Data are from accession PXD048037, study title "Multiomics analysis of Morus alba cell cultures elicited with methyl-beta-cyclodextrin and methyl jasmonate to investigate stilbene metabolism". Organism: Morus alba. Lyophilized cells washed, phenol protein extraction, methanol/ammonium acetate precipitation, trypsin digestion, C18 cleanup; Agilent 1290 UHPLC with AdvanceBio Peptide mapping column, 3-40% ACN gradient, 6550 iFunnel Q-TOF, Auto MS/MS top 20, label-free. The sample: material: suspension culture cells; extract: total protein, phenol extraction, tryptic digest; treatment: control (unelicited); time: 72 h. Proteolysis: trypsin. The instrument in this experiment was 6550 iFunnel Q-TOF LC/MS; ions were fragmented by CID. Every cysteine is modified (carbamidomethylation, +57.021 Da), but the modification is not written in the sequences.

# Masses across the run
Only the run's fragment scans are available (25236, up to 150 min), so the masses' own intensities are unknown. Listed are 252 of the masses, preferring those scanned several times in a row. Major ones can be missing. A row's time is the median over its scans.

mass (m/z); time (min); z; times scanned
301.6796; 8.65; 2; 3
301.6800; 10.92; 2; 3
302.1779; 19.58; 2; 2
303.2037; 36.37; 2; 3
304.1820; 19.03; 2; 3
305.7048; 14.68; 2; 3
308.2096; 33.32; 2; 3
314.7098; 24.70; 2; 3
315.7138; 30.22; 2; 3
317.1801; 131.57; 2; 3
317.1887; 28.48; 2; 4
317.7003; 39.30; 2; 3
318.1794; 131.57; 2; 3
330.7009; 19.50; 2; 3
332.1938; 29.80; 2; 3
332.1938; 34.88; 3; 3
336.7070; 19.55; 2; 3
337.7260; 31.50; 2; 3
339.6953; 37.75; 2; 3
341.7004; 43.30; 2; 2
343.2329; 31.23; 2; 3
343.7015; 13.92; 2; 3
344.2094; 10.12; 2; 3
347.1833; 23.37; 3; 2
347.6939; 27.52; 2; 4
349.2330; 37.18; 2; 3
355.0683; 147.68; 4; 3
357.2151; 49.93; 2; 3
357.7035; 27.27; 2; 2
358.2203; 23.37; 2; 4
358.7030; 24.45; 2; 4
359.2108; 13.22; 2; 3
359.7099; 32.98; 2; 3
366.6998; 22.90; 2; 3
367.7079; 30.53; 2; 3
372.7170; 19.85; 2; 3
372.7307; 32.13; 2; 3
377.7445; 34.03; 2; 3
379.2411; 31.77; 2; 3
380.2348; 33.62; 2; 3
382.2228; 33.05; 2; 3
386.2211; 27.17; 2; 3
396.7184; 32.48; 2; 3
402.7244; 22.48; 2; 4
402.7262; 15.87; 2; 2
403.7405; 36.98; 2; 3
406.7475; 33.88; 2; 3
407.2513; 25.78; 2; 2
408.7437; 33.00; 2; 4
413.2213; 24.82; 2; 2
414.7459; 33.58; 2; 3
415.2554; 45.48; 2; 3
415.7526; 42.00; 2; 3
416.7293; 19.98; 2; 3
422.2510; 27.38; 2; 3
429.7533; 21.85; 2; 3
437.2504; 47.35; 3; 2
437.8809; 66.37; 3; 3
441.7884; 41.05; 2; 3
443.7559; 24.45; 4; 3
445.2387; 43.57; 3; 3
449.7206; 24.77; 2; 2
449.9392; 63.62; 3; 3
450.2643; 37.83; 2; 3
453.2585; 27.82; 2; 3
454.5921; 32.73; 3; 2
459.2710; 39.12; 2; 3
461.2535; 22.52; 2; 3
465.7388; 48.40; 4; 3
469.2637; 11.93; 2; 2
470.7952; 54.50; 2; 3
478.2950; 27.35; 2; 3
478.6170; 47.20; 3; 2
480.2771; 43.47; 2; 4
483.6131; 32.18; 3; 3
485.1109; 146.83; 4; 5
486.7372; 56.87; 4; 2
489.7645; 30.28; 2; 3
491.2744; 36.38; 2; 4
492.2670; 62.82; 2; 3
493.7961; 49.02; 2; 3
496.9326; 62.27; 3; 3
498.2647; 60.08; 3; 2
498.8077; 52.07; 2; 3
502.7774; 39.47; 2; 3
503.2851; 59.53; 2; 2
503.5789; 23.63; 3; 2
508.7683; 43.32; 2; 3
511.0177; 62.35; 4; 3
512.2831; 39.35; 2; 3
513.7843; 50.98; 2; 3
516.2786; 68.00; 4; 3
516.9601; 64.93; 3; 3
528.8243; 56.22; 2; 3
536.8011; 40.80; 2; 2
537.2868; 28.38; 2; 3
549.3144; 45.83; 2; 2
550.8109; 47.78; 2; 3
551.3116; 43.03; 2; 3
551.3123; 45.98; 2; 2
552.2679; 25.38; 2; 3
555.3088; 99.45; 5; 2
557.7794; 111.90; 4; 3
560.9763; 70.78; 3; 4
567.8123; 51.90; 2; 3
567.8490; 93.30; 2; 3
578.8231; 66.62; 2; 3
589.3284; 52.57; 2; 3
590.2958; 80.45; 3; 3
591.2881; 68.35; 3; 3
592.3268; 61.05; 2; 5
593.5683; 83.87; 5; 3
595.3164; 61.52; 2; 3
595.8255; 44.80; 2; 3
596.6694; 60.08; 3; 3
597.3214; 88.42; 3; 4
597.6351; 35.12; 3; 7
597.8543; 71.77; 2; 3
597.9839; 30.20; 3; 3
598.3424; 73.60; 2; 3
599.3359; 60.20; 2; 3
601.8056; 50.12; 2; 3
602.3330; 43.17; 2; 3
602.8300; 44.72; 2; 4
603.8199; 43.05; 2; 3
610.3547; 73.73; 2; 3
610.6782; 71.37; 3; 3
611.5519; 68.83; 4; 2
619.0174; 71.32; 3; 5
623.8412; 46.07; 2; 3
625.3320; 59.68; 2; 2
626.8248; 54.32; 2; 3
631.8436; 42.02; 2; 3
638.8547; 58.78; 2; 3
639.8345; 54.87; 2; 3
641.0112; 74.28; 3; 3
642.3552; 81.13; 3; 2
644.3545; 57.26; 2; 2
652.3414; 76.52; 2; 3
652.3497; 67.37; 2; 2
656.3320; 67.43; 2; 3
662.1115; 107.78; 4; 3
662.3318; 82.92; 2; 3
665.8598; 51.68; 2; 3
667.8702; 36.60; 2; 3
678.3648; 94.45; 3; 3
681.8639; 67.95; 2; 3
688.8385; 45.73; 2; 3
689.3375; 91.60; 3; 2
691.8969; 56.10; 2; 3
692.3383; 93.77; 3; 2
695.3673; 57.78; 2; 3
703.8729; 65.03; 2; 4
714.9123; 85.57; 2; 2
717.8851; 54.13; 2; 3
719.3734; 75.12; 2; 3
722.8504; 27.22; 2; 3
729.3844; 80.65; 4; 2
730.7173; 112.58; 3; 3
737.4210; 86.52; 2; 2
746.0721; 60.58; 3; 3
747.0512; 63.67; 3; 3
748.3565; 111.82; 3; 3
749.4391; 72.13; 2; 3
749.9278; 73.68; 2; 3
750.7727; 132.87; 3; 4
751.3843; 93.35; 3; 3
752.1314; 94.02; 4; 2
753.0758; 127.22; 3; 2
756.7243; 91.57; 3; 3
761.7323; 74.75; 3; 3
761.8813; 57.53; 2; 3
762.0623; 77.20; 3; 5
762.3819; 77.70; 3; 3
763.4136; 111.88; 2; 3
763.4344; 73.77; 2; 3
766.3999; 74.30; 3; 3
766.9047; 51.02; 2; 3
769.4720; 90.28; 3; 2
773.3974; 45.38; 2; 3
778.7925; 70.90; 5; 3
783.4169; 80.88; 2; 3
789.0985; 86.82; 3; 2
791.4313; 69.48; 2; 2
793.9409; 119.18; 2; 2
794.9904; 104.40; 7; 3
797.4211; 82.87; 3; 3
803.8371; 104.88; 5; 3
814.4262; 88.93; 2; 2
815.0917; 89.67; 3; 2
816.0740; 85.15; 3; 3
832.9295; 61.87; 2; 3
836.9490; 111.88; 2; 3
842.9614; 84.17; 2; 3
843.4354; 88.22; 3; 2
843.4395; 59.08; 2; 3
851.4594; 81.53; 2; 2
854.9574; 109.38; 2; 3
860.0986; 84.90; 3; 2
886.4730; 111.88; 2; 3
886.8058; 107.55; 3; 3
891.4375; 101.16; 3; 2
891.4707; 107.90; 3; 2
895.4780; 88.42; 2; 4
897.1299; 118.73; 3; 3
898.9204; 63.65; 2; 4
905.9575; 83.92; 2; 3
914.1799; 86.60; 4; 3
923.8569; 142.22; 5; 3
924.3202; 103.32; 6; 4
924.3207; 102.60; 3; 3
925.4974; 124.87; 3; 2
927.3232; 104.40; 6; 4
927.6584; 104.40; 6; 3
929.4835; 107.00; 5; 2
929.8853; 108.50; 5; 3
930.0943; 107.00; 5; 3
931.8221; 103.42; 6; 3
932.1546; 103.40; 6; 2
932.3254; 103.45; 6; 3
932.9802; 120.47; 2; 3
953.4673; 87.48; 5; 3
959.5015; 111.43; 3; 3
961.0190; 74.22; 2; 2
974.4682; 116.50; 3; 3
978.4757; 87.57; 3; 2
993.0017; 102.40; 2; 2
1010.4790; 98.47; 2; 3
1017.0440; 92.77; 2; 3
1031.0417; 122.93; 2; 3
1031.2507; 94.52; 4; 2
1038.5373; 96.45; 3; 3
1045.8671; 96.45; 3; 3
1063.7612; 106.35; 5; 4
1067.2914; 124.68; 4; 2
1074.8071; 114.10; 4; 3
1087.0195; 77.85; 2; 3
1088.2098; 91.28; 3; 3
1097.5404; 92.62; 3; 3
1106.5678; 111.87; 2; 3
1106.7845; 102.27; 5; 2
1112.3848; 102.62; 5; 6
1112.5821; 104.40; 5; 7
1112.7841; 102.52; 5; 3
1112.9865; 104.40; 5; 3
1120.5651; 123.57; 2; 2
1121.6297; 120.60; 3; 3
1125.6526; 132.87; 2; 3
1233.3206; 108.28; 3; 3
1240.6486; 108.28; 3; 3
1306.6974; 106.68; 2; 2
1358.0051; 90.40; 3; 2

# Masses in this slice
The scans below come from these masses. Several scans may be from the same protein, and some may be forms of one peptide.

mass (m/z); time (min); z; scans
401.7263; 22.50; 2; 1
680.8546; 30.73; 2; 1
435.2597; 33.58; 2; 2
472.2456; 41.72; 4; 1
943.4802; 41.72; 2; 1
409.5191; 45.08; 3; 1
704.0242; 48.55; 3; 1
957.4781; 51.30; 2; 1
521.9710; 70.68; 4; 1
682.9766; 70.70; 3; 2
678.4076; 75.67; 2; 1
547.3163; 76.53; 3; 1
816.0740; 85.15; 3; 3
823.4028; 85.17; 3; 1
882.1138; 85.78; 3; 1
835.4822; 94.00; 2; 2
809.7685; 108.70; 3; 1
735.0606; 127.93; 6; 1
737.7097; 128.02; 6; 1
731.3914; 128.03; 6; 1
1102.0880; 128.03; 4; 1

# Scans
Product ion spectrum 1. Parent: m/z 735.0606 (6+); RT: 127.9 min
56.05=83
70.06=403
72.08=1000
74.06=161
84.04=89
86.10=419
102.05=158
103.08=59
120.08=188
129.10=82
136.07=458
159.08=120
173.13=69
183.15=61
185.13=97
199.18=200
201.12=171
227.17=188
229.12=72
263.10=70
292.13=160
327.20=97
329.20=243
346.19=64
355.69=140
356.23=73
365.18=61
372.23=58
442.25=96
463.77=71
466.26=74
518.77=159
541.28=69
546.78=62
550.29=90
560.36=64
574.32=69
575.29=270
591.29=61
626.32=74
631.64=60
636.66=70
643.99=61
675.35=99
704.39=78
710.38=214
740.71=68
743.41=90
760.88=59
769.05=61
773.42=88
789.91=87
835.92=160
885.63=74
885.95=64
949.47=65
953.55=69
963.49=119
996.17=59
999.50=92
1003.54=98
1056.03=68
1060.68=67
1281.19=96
Peptide call: LLEPIKEQFPIISYADFYQLAGVVAVEVTGGPEVPFHPGR plus a sodium ion in place of a proton (+21.982 Da), site not determined (prob. 40%); alternatively other (prob. 60%)
Peak annotations:
imm. P 70.06
imm. V 72.08
imm. T 74.06
imm. E-H2O 84.04
imm. L/I 86.10
imm. F 120.08
imm. Y 136.07
int. TG 159.08
int. IS-CO 173.13
int. LA 185.13
a2 199.18
int. IS 201.12
b2 227.17
int. EV 229.12
int. DF 263.10
int. YQ 292.13
int. AGVV 327.20
y3 329.20
y6^2+ 355.69
y4 466.26
y10^2+ 546.78
int. PIISY 574.32
y11^2+ 575.29
y13^2+ 675.35
y6 710.38
int. PIKEQF 743.41
y16^2+ 835.92
y19^2+ 963.49

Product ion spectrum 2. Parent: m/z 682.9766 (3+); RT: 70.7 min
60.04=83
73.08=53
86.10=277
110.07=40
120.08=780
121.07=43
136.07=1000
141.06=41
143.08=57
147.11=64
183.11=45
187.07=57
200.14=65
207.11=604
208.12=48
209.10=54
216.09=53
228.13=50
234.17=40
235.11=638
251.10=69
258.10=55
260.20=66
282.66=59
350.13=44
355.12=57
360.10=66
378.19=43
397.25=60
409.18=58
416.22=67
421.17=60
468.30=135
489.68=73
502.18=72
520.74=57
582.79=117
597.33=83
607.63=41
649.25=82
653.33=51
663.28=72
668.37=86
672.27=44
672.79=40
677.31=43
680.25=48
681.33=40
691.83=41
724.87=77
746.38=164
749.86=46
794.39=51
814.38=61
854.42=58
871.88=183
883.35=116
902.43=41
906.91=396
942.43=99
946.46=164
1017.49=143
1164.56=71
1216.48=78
Peptide call: YAADEDAFFADYAEAHLK (prob. 99%)
Peak annotations:
imm. L/I 86.10
imm. H 110.07
imm. F 120.08
imm. Y 136.07
int. AA 143.08
y1 147.11
a2 207.11
b2 235.11
y2 260.20
int. DED 360.10
y3 397.25
int. AEAH 409.18
y7^2+ 416.22
b4 421.17
y4 468.30
y10^2+ 582.79
y5 597.33
y6 668.37
precursor-NH3^3+ 677.31
y12^2+ 691.83
b8 883.35
y16^2+ 906.91
y17^2+ 942.43
y8 946.46
y9 1017.49
y10 1164.56
b11 1216.48

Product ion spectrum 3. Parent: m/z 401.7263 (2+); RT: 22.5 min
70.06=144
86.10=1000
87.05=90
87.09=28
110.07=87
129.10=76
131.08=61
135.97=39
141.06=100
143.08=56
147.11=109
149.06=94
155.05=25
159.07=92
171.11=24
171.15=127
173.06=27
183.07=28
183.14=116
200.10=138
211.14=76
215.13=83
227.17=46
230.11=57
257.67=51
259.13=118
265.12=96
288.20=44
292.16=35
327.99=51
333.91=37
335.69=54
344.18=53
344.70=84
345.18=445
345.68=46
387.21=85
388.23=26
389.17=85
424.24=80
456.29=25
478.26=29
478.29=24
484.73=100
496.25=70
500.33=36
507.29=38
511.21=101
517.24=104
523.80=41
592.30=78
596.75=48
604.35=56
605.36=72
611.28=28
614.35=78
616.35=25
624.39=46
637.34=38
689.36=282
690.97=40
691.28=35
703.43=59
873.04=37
Peptide call: IPNPAYK (prob. 85%); alternatively other (prob. 15%)
Peak annotations:
imm. P 70.06
imm. L/I 86.10
y1-H2O 129.10
y1 147.11
b2 211.14
y2-H2O 292.16
y6^2+ 345.18
y4 478.26
y5 592.30
y6 689.36

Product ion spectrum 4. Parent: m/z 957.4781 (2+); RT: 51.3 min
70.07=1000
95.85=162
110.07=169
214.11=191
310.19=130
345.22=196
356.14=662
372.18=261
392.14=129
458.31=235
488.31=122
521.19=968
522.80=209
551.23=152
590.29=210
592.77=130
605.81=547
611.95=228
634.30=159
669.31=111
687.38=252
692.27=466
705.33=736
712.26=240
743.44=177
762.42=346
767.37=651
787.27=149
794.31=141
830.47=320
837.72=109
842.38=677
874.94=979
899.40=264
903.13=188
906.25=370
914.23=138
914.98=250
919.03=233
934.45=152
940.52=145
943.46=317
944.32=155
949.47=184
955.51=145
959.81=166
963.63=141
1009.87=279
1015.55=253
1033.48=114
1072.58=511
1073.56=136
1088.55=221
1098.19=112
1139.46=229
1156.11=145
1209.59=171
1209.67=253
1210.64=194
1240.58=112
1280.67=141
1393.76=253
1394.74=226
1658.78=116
Peptide call: [+27.9949]-HPEELAHGANSGLDIAVR (prob. 90%)
Peak annotations:
imm. P 70.07
imm. H 110.07
y3 345.22
int. EEL 372.18
y4 458.31
b4 521.19
b6 705.33
y7 743.44
y8 830.47
b7 842.38
y17^2+ 874.94
b8 899.40
y10 1015.55
y11 1072.58
y13 1280.67
y14 1393.76

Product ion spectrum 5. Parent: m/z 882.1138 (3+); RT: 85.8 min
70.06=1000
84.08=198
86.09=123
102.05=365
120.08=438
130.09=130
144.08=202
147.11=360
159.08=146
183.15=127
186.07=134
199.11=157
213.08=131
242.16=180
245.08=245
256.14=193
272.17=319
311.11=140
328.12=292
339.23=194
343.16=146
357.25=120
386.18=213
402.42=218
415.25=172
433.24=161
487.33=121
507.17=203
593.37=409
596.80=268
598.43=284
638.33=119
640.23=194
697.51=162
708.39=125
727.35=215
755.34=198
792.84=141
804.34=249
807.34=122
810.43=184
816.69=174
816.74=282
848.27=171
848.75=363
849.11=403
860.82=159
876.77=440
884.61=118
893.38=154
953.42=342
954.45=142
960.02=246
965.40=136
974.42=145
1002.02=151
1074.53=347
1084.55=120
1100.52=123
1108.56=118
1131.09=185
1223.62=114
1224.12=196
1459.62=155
Peptide call: TPWIDNPEFEDDPDLYVLKPIK (prob. 90%)
Peak annotations:
imm. P 70.06
imm. K-NH3 84.08
imm. E 102.05
imm. F 120.08
y1-NH3 130.09
y1 147.11
b2 199.11
y3 357.25
y8^2+ 487.33
int. FEDD 507.17
y10^2+ 593.37
y5 598.43
y12^2+ 708.39
b6 727.35
b8 953.42
b9 1100.52
y20^2+ 1223.62
y20^2+ isotope 1224.12
b12 1459.62

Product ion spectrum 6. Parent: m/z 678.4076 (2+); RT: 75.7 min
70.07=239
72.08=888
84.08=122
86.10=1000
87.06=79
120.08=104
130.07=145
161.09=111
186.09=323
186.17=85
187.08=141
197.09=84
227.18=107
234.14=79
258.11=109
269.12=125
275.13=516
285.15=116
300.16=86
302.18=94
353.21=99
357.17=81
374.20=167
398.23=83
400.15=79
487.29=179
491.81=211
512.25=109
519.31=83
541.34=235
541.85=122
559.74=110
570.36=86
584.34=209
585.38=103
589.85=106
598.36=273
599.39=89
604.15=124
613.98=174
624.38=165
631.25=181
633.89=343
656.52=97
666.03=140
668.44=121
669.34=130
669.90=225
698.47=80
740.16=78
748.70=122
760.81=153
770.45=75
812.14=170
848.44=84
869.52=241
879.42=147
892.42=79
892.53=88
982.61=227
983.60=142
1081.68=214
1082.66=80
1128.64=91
Peptide call: LGNKPLFVLVNAA (prob. 99%)
Peak annotations:
imm. P 70.07
imm. V 72.08
imm. K-NH3 84.08
imm. L/I 86.10
imm. N 87.06
imm. F 120.08
y2 161.09
int. NA 186.09
y3-NH3 258.11
y3 275.13
y5 487.29
b9^2+ 491.81
b10^2+ 541.34
b11-NH3^2+ 589.85
b11^2+ 598.36
b12^2+ 633.89
precursor-NH3^2+ 669.90
b7 770.45
b8 869.52
b9 982.61
b10 1081.68

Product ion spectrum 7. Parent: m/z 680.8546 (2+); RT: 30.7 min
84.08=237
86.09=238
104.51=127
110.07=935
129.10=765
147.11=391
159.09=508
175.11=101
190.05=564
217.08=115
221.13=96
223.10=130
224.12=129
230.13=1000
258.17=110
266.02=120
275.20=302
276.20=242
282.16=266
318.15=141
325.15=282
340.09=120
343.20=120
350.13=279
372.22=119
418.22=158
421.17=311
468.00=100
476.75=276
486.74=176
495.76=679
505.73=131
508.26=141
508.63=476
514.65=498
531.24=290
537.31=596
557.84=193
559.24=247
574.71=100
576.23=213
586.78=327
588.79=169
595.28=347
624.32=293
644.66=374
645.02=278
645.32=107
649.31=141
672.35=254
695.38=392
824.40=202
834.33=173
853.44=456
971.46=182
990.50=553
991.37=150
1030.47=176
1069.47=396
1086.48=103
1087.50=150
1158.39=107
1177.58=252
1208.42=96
Peptide call: LAWHSAGTFDKK (prob. 99%)
Peak annotations:
imm. H 110.07
y1-H2O 129.10
imm. W 159.09
y2 275.20
y3-H2O 372.22
y8-H2O^2+ 418.22
int. GTFD 421.17
y9^2+ 495.76
y4 537.31
y10^2+ 588.79
y11^2+ 624.32
precursor-NH3^2+ 672.35
y6 695.38
b8 824.40
y8 853.44
b9 971.46
y9 990.50
b10 1086.48

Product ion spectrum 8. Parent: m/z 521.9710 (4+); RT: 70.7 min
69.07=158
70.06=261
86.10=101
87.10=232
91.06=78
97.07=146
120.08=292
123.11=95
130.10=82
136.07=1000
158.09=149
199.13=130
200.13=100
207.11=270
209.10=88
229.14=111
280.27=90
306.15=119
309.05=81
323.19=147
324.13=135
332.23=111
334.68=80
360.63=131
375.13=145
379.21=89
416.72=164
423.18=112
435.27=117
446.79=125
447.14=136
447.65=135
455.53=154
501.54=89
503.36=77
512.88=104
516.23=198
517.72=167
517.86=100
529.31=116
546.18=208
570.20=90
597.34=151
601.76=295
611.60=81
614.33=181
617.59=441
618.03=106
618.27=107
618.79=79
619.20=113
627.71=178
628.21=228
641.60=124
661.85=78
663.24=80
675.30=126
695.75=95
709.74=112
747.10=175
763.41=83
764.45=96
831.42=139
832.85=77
Peptide call: YAADEDAFFADYAEAHLK, carrying a potassium ion in place of a proton (+37.956 Da) at an undetermined site (prob. 25%); alternatively other (prob. 75%)
Peak annotations:
imm. L/I 86.10
imm. F 120.08
imm. Y 136.07
y3^2+ 199.13
a2 207.11
b3 306.15
precursor-NH3^4+ 517.72
y5 597.34
y10^2+ 601.76
y16^3+ 617.59
y11^2+ 675.30
y7 831.42
y14^2+ 832.85

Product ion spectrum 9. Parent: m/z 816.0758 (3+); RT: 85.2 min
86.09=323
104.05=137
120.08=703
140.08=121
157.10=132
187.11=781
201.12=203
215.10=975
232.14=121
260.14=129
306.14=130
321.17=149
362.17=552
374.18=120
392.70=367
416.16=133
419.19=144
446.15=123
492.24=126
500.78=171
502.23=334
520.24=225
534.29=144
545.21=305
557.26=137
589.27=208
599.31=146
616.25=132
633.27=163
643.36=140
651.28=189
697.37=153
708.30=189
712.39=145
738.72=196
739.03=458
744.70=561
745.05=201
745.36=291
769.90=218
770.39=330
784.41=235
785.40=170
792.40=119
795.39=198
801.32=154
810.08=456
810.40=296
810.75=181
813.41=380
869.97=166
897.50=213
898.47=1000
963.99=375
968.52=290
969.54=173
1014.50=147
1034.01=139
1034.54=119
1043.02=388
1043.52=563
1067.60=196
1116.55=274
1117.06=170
Peptide call: DVFGTMGLSDQDIVALSGGHTLGR (prob. 99%)
Peak annotations:
imm. L/I 86.09
imm. F 120.08
a2 187.11
int. LS 201.12
b2 215.10
y2 232.14
int. FGT 306.14
b3 362.17
y8^2+ 392.70
b4 419.19
int. SDQD 446.15
a5 492.24
b5-H2O 502.23
b5 520.24
y11^2+ 534.29
b6-H2O 633.27
b6 651.28
y7 697.37
b7 708.30
y14^2+ 712.39
y22^3+ 744.70
y15^2+ 769.90
y8 784.41
precursor-H2O^3+ 810.08
precursor-NH3^3+ 810.40
y16^2+ 813.41
y17^2+ 869.97
y9 897.50
y18^2+ 898.47
y19^2+ 963.99
y10 968.52
y20^2+ 1014.50
y21-H2O^2+ 1034.01
y21^2+ 1043.02
y21^2+ isotope 1043.52
y11 1067.60
y22^2+ 1116.55

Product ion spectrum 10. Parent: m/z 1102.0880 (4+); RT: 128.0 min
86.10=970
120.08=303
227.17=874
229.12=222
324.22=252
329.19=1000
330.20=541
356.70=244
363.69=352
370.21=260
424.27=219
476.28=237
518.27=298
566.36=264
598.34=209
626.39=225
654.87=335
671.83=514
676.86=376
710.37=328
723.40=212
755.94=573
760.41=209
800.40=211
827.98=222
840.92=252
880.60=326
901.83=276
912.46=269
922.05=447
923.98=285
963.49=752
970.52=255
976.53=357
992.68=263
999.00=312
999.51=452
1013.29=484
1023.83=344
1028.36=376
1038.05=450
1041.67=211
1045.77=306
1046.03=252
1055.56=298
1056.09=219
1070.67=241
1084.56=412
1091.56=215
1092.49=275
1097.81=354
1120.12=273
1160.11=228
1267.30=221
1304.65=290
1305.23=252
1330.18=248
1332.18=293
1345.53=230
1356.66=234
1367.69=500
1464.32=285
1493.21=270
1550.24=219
Peptide call: LLEPIKEQFPIISYADFYQLAGVVAVEVTGGPEVPFHPGR and a sodium ion in place of a proton (+21.982 Da), position not fixed by the fragments (prob. 40%); alternatively other (prob. 60%)
Peak annotations:
imm. L/I 86.10
imm. F 120.08
b2 227.17
y3 329.19
b8^2+ 476.28
y9^2+ 518.27
b5 566.36
b10^2+ 598.34
y6 710.37
y15^2+ 800.40
y19^2+ 963.49
y20^2+ 999.00
y20^2+ isotope 999.51
y21^2+ 1055.56
b18^2+ 1084.56
precursor-NH3^4+ 1097.81
y25^2+ 1332.18
y26^2+ 1367.69

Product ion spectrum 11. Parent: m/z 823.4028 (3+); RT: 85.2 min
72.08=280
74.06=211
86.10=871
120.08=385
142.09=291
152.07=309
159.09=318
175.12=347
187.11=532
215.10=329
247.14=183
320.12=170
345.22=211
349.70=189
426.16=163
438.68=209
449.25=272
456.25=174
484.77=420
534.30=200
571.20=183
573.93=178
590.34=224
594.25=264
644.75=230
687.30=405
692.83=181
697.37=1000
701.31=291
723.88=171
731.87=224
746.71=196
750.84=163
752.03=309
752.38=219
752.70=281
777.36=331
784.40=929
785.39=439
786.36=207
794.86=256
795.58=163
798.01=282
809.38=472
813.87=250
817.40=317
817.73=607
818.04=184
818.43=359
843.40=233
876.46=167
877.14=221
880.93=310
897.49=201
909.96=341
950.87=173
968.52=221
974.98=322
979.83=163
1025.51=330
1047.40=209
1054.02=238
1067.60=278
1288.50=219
Relative to scan 9, the neutral mass is about 21.98 Da heavier. The peaks in common include scan 9's b2, y7, y8, y9, y10, y11 and y11^2+. Shifted by that mass, divided by the ion's charge: that scan's y19^2+ to 974.98, y20^2+ to 1025.51, y21^2+ to 1054.02.
Peptide call: DVFGTMGLSDQDIVALSGGHTLGR and a sodium ion in place of a proton (+21.982 Da), position not fixed by the fragments (prob. 90%)
Peak annotations:
imm. V 72.08
imm. L/I 86.10
imm. F 120.08
y1 175.12
a2 187.11
b2 215.10
y3 345.22
y9^2+ 449.25
int. QDIV 456.25
y10^2+ 484.77
y11^2+ 534.30
y7 697.37
y8 784.40
precursor-H2O^3+ 817.40
precursor-NH3^3+ 817.73
y9 897.49
y10 968.52
y19^2+ 974.98
y20^2+ 1025.51
y21^2+ 1054.02
y11 1067.60
b12 1288.50

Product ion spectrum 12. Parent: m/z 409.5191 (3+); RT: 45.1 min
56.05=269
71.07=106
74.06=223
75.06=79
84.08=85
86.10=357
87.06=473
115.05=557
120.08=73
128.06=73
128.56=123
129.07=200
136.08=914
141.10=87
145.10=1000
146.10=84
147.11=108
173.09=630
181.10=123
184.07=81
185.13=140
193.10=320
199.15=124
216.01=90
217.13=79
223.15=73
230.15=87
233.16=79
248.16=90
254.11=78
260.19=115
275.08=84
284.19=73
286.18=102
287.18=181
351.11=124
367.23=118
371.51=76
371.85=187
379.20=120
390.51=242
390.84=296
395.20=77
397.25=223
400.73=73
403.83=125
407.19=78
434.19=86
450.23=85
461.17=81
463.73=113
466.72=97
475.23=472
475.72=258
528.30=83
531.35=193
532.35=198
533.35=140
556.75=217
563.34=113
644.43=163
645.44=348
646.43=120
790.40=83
Peptide call: GGYCNFMHLK (prob. 99%)
Peak annotations:
y1^2+ 74.06
imm. K-NH3 84.08
imm. L/I 86.10
a2 87.06
b2 115.05
imm. F 120.08
imm. Y 136.08
y1 147.11
y2 260.19
y8^3+ 371.51
y9^3+ 390.51
y9^3+ isotope 390.84
y6^2+ 395.20
y3 397.25
y7-NH3^2+ 466.72
y7^2+ 475.23
y4 528.30
y8^2+ 556.75

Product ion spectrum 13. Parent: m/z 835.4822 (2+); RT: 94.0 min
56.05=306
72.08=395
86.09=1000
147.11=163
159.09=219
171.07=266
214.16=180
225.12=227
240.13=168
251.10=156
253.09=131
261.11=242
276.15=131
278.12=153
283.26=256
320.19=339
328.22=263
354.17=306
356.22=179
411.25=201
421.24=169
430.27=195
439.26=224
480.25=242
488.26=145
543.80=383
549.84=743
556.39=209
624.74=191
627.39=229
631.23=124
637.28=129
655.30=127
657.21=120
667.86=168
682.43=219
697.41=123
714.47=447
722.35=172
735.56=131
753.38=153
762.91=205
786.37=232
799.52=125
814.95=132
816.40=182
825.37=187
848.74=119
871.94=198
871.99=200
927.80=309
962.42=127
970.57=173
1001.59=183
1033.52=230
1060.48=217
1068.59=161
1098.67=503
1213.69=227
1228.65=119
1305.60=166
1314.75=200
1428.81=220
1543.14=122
Peptide call: [+27.9949]-TLLTDPIFRPLVEK (prob. 40%); alternatively other (prob. 60%)
Peak annotations:
imm. V 72.08
imm. L/I 86.09
y1 147.11
b2-H2O 225.12
y2 276.15
a3 328.22
b3 356.22
b4-H2O 439.26
y9^2+ 549.84
b9-NH3 1068.59
y9 1098.67
y10 1213.69
y11 1314.75

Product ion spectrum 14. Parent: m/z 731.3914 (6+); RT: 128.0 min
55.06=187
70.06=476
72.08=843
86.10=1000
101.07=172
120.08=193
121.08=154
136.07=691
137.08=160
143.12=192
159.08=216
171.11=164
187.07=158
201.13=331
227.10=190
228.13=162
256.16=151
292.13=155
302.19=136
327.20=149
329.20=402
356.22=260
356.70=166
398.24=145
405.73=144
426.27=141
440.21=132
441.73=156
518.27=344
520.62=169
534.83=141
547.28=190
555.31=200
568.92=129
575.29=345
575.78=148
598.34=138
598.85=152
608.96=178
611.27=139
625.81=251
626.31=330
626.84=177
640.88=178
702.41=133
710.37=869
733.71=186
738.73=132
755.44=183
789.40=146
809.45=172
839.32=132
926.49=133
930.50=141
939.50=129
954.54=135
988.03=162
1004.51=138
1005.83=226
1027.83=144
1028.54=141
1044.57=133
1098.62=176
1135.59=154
Peptide call: LLEPIKEQFPIISYADFYQLAGVVAVEVTGGPEVPFHPGR (prob. 90%)
Peak annotations:
imm. P 70.06
imm. V 72.08
imm. L/I 86.10
imm. Q 101.07
imm. F 120.08
int. VA-CO 143.12
int. TG 159.08
int. VA 171.11
int. AD 187.07
int. EP 227.10
int. AGV 228.13
int. YQ 292.13
y3 329.20
b3 356.22
y9^2+ 518.27
y11^2+ 575.29
b10^2+ 598.34
b10^2+ isotope 598.85
y12^2+ 625.81
y12^2+ isotope 626.31
b12-H2O^2+ 702.41
y6 710.37
y15^2+ 789.40
y7 809.45
y20^2+ 988.03
y21^2+ 1044.57
b9 1098.62

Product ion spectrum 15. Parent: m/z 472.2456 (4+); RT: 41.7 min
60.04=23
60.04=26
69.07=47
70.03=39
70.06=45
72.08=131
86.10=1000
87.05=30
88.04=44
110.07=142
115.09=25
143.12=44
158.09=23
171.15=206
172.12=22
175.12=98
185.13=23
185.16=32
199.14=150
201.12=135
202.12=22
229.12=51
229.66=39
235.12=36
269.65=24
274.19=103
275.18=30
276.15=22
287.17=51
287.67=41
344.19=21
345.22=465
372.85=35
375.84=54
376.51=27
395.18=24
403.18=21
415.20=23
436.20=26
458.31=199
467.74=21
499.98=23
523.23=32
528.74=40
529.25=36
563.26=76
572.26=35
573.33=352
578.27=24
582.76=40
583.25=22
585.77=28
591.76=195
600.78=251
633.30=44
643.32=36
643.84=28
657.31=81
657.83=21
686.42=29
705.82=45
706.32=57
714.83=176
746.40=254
Peptide call: HPEELAHGANSGLDIAVR (prob. 99%)
Peak annotations:
imm. S 60.04
imm. P 70.06
imm. V 72.08
imm. L/I 86.10
imm. N 87.05
imm. D 88.04
imm. H 110.07
y1-NH3 158.09
y1 175.12
int. LA 185.13
int. LD-CO 201.12
int. LD 229.12
y4^2+ 229.66
b2 235.12
y2 274.19
y5^2+ 287.17
y3 345.22
b8^2+ 436.20
y4 458.31
precursor-H2O^4+ 467.74
b10^2+ 528.74
b11-H2O^2+ 563.26
b11^2+ 572.26
y5 573.33
b12-H2O^2+ 591.76
b12^2+ 600.78
b13^2+ 657.31
y6 686.42
b14-H2O^2+ 705.82
b14-NH3^2+ 706.32
b14^2+ 714.83

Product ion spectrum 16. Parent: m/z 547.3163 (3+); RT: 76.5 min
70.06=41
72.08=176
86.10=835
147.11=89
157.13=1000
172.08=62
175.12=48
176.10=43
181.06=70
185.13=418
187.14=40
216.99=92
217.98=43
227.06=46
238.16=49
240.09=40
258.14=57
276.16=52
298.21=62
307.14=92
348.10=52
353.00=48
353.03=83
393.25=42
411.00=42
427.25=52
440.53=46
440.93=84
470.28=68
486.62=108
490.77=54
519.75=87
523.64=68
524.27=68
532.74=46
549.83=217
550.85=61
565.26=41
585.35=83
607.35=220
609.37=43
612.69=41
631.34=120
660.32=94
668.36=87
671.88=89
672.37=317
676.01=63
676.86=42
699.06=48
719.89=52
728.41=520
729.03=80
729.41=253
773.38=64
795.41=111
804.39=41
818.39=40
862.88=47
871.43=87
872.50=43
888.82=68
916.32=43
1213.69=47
Peptide call: ALLEDPIFRPLVEK (prob. 99%)
Peak annotations:
imm. P 70.06
imm. V 72.08
imm. L/I 86.10
y1 147.11
a2 157.13
b2 185.13
y2-H2O 258.14
y2 276.16
b3 298.21
b4 427.25
y13^3+ 523.64
b5-H2O 524.27
y9^2+ 549.83
y5 585.35
y10^2+ 607.35
y11^2+ 671.88
y12-NH3^2+ 719.89
y12^2+ 728.41
y10 1213.69

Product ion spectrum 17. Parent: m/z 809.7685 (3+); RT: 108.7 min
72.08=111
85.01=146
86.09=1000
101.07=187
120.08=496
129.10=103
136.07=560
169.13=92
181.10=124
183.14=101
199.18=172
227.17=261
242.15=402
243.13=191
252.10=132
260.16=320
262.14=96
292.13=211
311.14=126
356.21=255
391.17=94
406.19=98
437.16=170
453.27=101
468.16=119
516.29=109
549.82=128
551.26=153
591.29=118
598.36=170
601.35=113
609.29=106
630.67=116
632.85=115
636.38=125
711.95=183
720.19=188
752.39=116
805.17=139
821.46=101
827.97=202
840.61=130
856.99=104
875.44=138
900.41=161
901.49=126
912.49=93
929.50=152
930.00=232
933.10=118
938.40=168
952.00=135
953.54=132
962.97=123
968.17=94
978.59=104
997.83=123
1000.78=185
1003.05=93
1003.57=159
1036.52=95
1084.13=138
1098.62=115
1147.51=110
Peptide call: LLEPIKEQFPIISYADFYQL (prob. 60%); alternatively LLEPIKEQFPILSYADFYQL (prob. 20%); alternatively other (prob. 20%)
Peak annotations, assuming the first:
imm. L/I 86.09
imm. Q 101.07
imm. F 120.08
imm. Y 136.07
a2 199.18
b2 227.17
y2-H2O 242.15
y2-NH3 243.13
y2 260.16
b3 356.21
int. SYAD 437.16
b4 453.27
b9^2+ 549.82
b14-NH3^2+ 827.97
b16^2+ 929.50
b16^2+ isotope 930.00
b17^2+ 1003.05
b9 1098.62

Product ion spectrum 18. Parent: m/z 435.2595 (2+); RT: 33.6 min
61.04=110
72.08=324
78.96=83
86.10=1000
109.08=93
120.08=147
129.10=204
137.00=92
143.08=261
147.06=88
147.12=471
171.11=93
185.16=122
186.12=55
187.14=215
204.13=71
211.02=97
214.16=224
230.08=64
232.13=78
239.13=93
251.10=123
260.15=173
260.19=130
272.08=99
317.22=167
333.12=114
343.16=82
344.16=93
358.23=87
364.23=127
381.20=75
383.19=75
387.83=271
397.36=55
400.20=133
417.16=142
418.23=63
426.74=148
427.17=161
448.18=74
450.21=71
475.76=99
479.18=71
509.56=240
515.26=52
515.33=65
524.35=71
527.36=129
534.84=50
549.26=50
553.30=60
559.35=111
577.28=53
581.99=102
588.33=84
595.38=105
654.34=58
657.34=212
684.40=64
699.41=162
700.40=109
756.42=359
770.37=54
Peptide call: LGGDPIIGK (prob. 99%)
Peak annotations:
imm. L/I 86.10
y1 147.12
b2 171.11
y2 204.13
int. GGD 230.08
y3 317.22
b4 343.16
int. GDPI 383.19
y5 527.36
b6 553.30
y7 699.41
y8 756.42

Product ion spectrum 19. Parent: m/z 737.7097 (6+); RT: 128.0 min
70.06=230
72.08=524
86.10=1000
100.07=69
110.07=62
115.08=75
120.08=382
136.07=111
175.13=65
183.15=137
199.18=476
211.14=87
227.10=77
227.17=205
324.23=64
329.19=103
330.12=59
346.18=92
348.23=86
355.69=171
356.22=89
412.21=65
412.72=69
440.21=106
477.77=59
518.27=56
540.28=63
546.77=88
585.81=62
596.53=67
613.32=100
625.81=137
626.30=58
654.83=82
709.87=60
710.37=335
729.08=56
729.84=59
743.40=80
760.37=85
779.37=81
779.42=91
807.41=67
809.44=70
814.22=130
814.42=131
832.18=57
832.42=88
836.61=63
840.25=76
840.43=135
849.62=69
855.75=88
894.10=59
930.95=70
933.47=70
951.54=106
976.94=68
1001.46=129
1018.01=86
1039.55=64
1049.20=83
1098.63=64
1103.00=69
Peptide call: LLEPIKEQFPIISYADFYQLAGVVAVEVTGGPEVPFHPGR plus a calcium ion in place of two protons (+37.947 Da), site not determined (prob. 40%); alternatively other (prob. 60%)
Peak annotations:
imm. P 70.06
imm. V 72.08
imm. L/I 86.10
imm. H 110.07
imm. F 120.08
imm. Y 136.07
int. PI-CO 183.15
a2 199.18
int. PI 211.14
int. EP 227.10
b2 227.17
y3 329.19
y6^2+ 355.69
b3 356.22
y9^2+ 518.27
y10^2+ 546.77
y5 613.32
y12^2+ 625.81
y6 710.37
y7 809.44
b8 951.54
b9 1098.63

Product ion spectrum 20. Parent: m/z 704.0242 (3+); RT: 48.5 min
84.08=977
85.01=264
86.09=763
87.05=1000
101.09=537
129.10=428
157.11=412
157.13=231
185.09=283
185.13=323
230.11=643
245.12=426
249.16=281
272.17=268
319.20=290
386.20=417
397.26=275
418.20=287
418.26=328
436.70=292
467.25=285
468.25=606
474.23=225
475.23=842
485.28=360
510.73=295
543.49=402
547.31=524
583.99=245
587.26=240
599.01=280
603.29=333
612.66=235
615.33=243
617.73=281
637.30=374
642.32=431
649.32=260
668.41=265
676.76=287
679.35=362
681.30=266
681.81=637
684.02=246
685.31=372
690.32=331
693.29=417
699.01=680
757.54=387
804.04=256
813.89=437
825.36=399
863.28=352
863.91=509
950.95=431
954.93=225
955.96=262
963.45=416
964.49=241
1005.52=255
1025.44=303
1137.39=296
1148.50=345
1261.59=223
Peptide call: LANSVDLNSLRDPQPDAER (prob. 60%); alternatively other (prob. 40%)
Peak annotations:
imm. L/I 86.09
y1-H2O 157.11
a2 157.13
b2 185.13
b4 386.20
b5-NH3 468.25
b5 485.28
y11^2+ 642.32
y17^2+ 963.45
Another precursor seems to contribute: RMDFVPDESAIK [z=2] - y5 547.31, b5 649.32, b10 1148.50, b11 1261.59

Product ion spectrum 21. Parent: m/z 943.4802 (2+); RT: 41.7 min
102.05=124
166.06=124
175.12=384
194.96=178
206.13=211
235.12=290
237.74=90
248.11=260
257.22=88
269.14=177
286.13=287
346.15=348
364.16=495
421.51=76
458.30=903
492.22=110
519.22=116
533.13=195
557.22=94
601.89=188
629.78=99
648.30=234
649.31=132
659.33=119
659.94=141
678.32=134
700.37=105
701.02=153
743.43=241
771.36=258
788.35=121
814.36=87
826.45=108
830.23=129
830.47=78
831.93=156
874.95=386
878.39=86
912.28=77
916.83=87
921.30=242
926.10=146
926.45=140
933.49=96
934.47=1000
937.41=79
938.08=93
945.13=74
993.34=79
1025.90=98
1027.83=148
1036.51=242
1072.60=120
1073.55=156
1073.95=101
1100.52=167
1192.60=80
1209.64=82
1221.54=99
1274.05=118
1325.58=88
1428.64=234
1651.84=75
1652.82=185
Same neutral mass as scan 15, in a different charge state and at about the same time. Shared peaks include scan 15's b2, y1 and y4.
Peptide call: HPEELAHGANSGLDIAVR (prob. 99%)
Peak annotations:
y1 175.12
b2 235.12
b3-H2O 346.15
b3 364.16
y4 458.30
b13-H2O^2+ 648.30
b6-H2O 659.33
y7 743.43
b15^2+ 771.36
y8 830.47
y17^2+ 874.95
precursor-H2O^2+ 934.47
y12-NH3 1192.60
y12 1209.64
b14 1428.64
y16 1651.84

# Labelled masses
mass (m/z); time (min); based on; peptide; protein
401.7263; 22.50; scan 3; IPNPAYK; Calreticulin (W9QBQ1)
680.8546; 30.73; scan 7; LAWHSAGTFDKK; APX
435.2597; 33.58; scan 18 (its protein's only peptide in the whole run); LGGDPIIGK; Folic acid synthesis protein fol1 (W9QNY5) (rests on one peptide)
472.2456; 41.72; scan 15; HPEELAHGANSGLDIAVR; APX
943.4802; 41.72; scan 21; HPEELAHGANSGLDIAVR; APX
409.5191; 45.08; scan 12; GGYCNFMHLK; Splicing factor U2af small subunit B (W9R317)
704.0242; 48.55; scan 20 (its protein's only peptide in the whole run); LANSVDLNSLRDPQPDAER (uncertain); quinol--cytochrome-c reductase (W9QM11), if the peptide is right (rests on one peptide)
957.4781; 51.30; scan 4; [+27.9949]-HPEELAHGANSGLDIAVR; APX
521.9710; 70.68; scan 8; YAADEDAFFADYAEAHLK, carrying a potassium ion in place of a proton (+37.956 Da) at an undetermined site (only a guess); APX, if the peptide is right
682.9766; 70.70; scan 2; YAADEDAFFADYAEAHLK; APX
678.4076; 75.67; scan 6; LGNKPLFVLVNAA; adenine phosphoribosyltransferase (W9QXV7)
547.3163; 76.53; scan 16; ALLEDPIFRPLVEK; a variant or close relative of APX
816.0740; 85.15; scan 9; DVFGTMGLSDQDIVALSGGHTLGR; APX
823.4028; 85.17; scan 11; DVFGTMGLSDQDIVALSGGHTLGR, carrying a sodium ion in place of a proton (+21.982 Da) at an undetermined site; APX
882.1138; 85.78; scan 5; TPWIDNPEFEDDPDLYVLKPIK; Calreticulin (W9QBQ1)
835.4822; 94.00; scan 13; [+27.9949]-TLLTDPIFRPLVEK (only a guess); APX, if the peptide is right
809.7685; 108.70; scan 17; LLEPIKEQFPIISYADFYQL (uncertain); APX, if the peptide is right
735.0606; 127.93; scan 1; LLEPIKEQFPIISYADFYQLAGVVAVEVTGGPEVPFHPGR with a sodium ion in place of a proton (+21.982 Da) (unlocalised) (only a guess); APX, if the peptide is right
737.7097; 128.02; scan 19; LLEPIKEQFPIISYADFYQLAGVVAVEVTGGPEVPFHPGR plus a calcium ion in place of two protons (+37.947 Da), site not determined (only a guess); APX, if the peptide is right
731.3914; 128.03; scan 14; LLEPIKEQFPIISYADFYQLAGVVAVEVTGGPEVPFHPGR; APX
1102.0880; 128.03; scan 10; LLEPIKEQFPIISYADFYQLAGVVAVEVTGGPEVPFHPGR and a sodium ion in place of a proton (+21.982 Da), position not fixed by the fragments (only a guess); APX, if the peptide is right

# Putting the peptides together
- Scans 2, 4, 7, 9, 11, 14, 15, 16 and 21: 6 peptides of L-ascorbate peroxidase (APX, A0A2P1EDR3, Morus alba) or of its close relatives. Scans 1, 8, 10, 13, 17 and 19 may belong here too.
- Scans 3 and 5: 2 peptides of Calreticulin (L484_016150, W9QBQ1, Morus notabilis). These scans cover residues 267-273 and 292-313 of its 403 residues.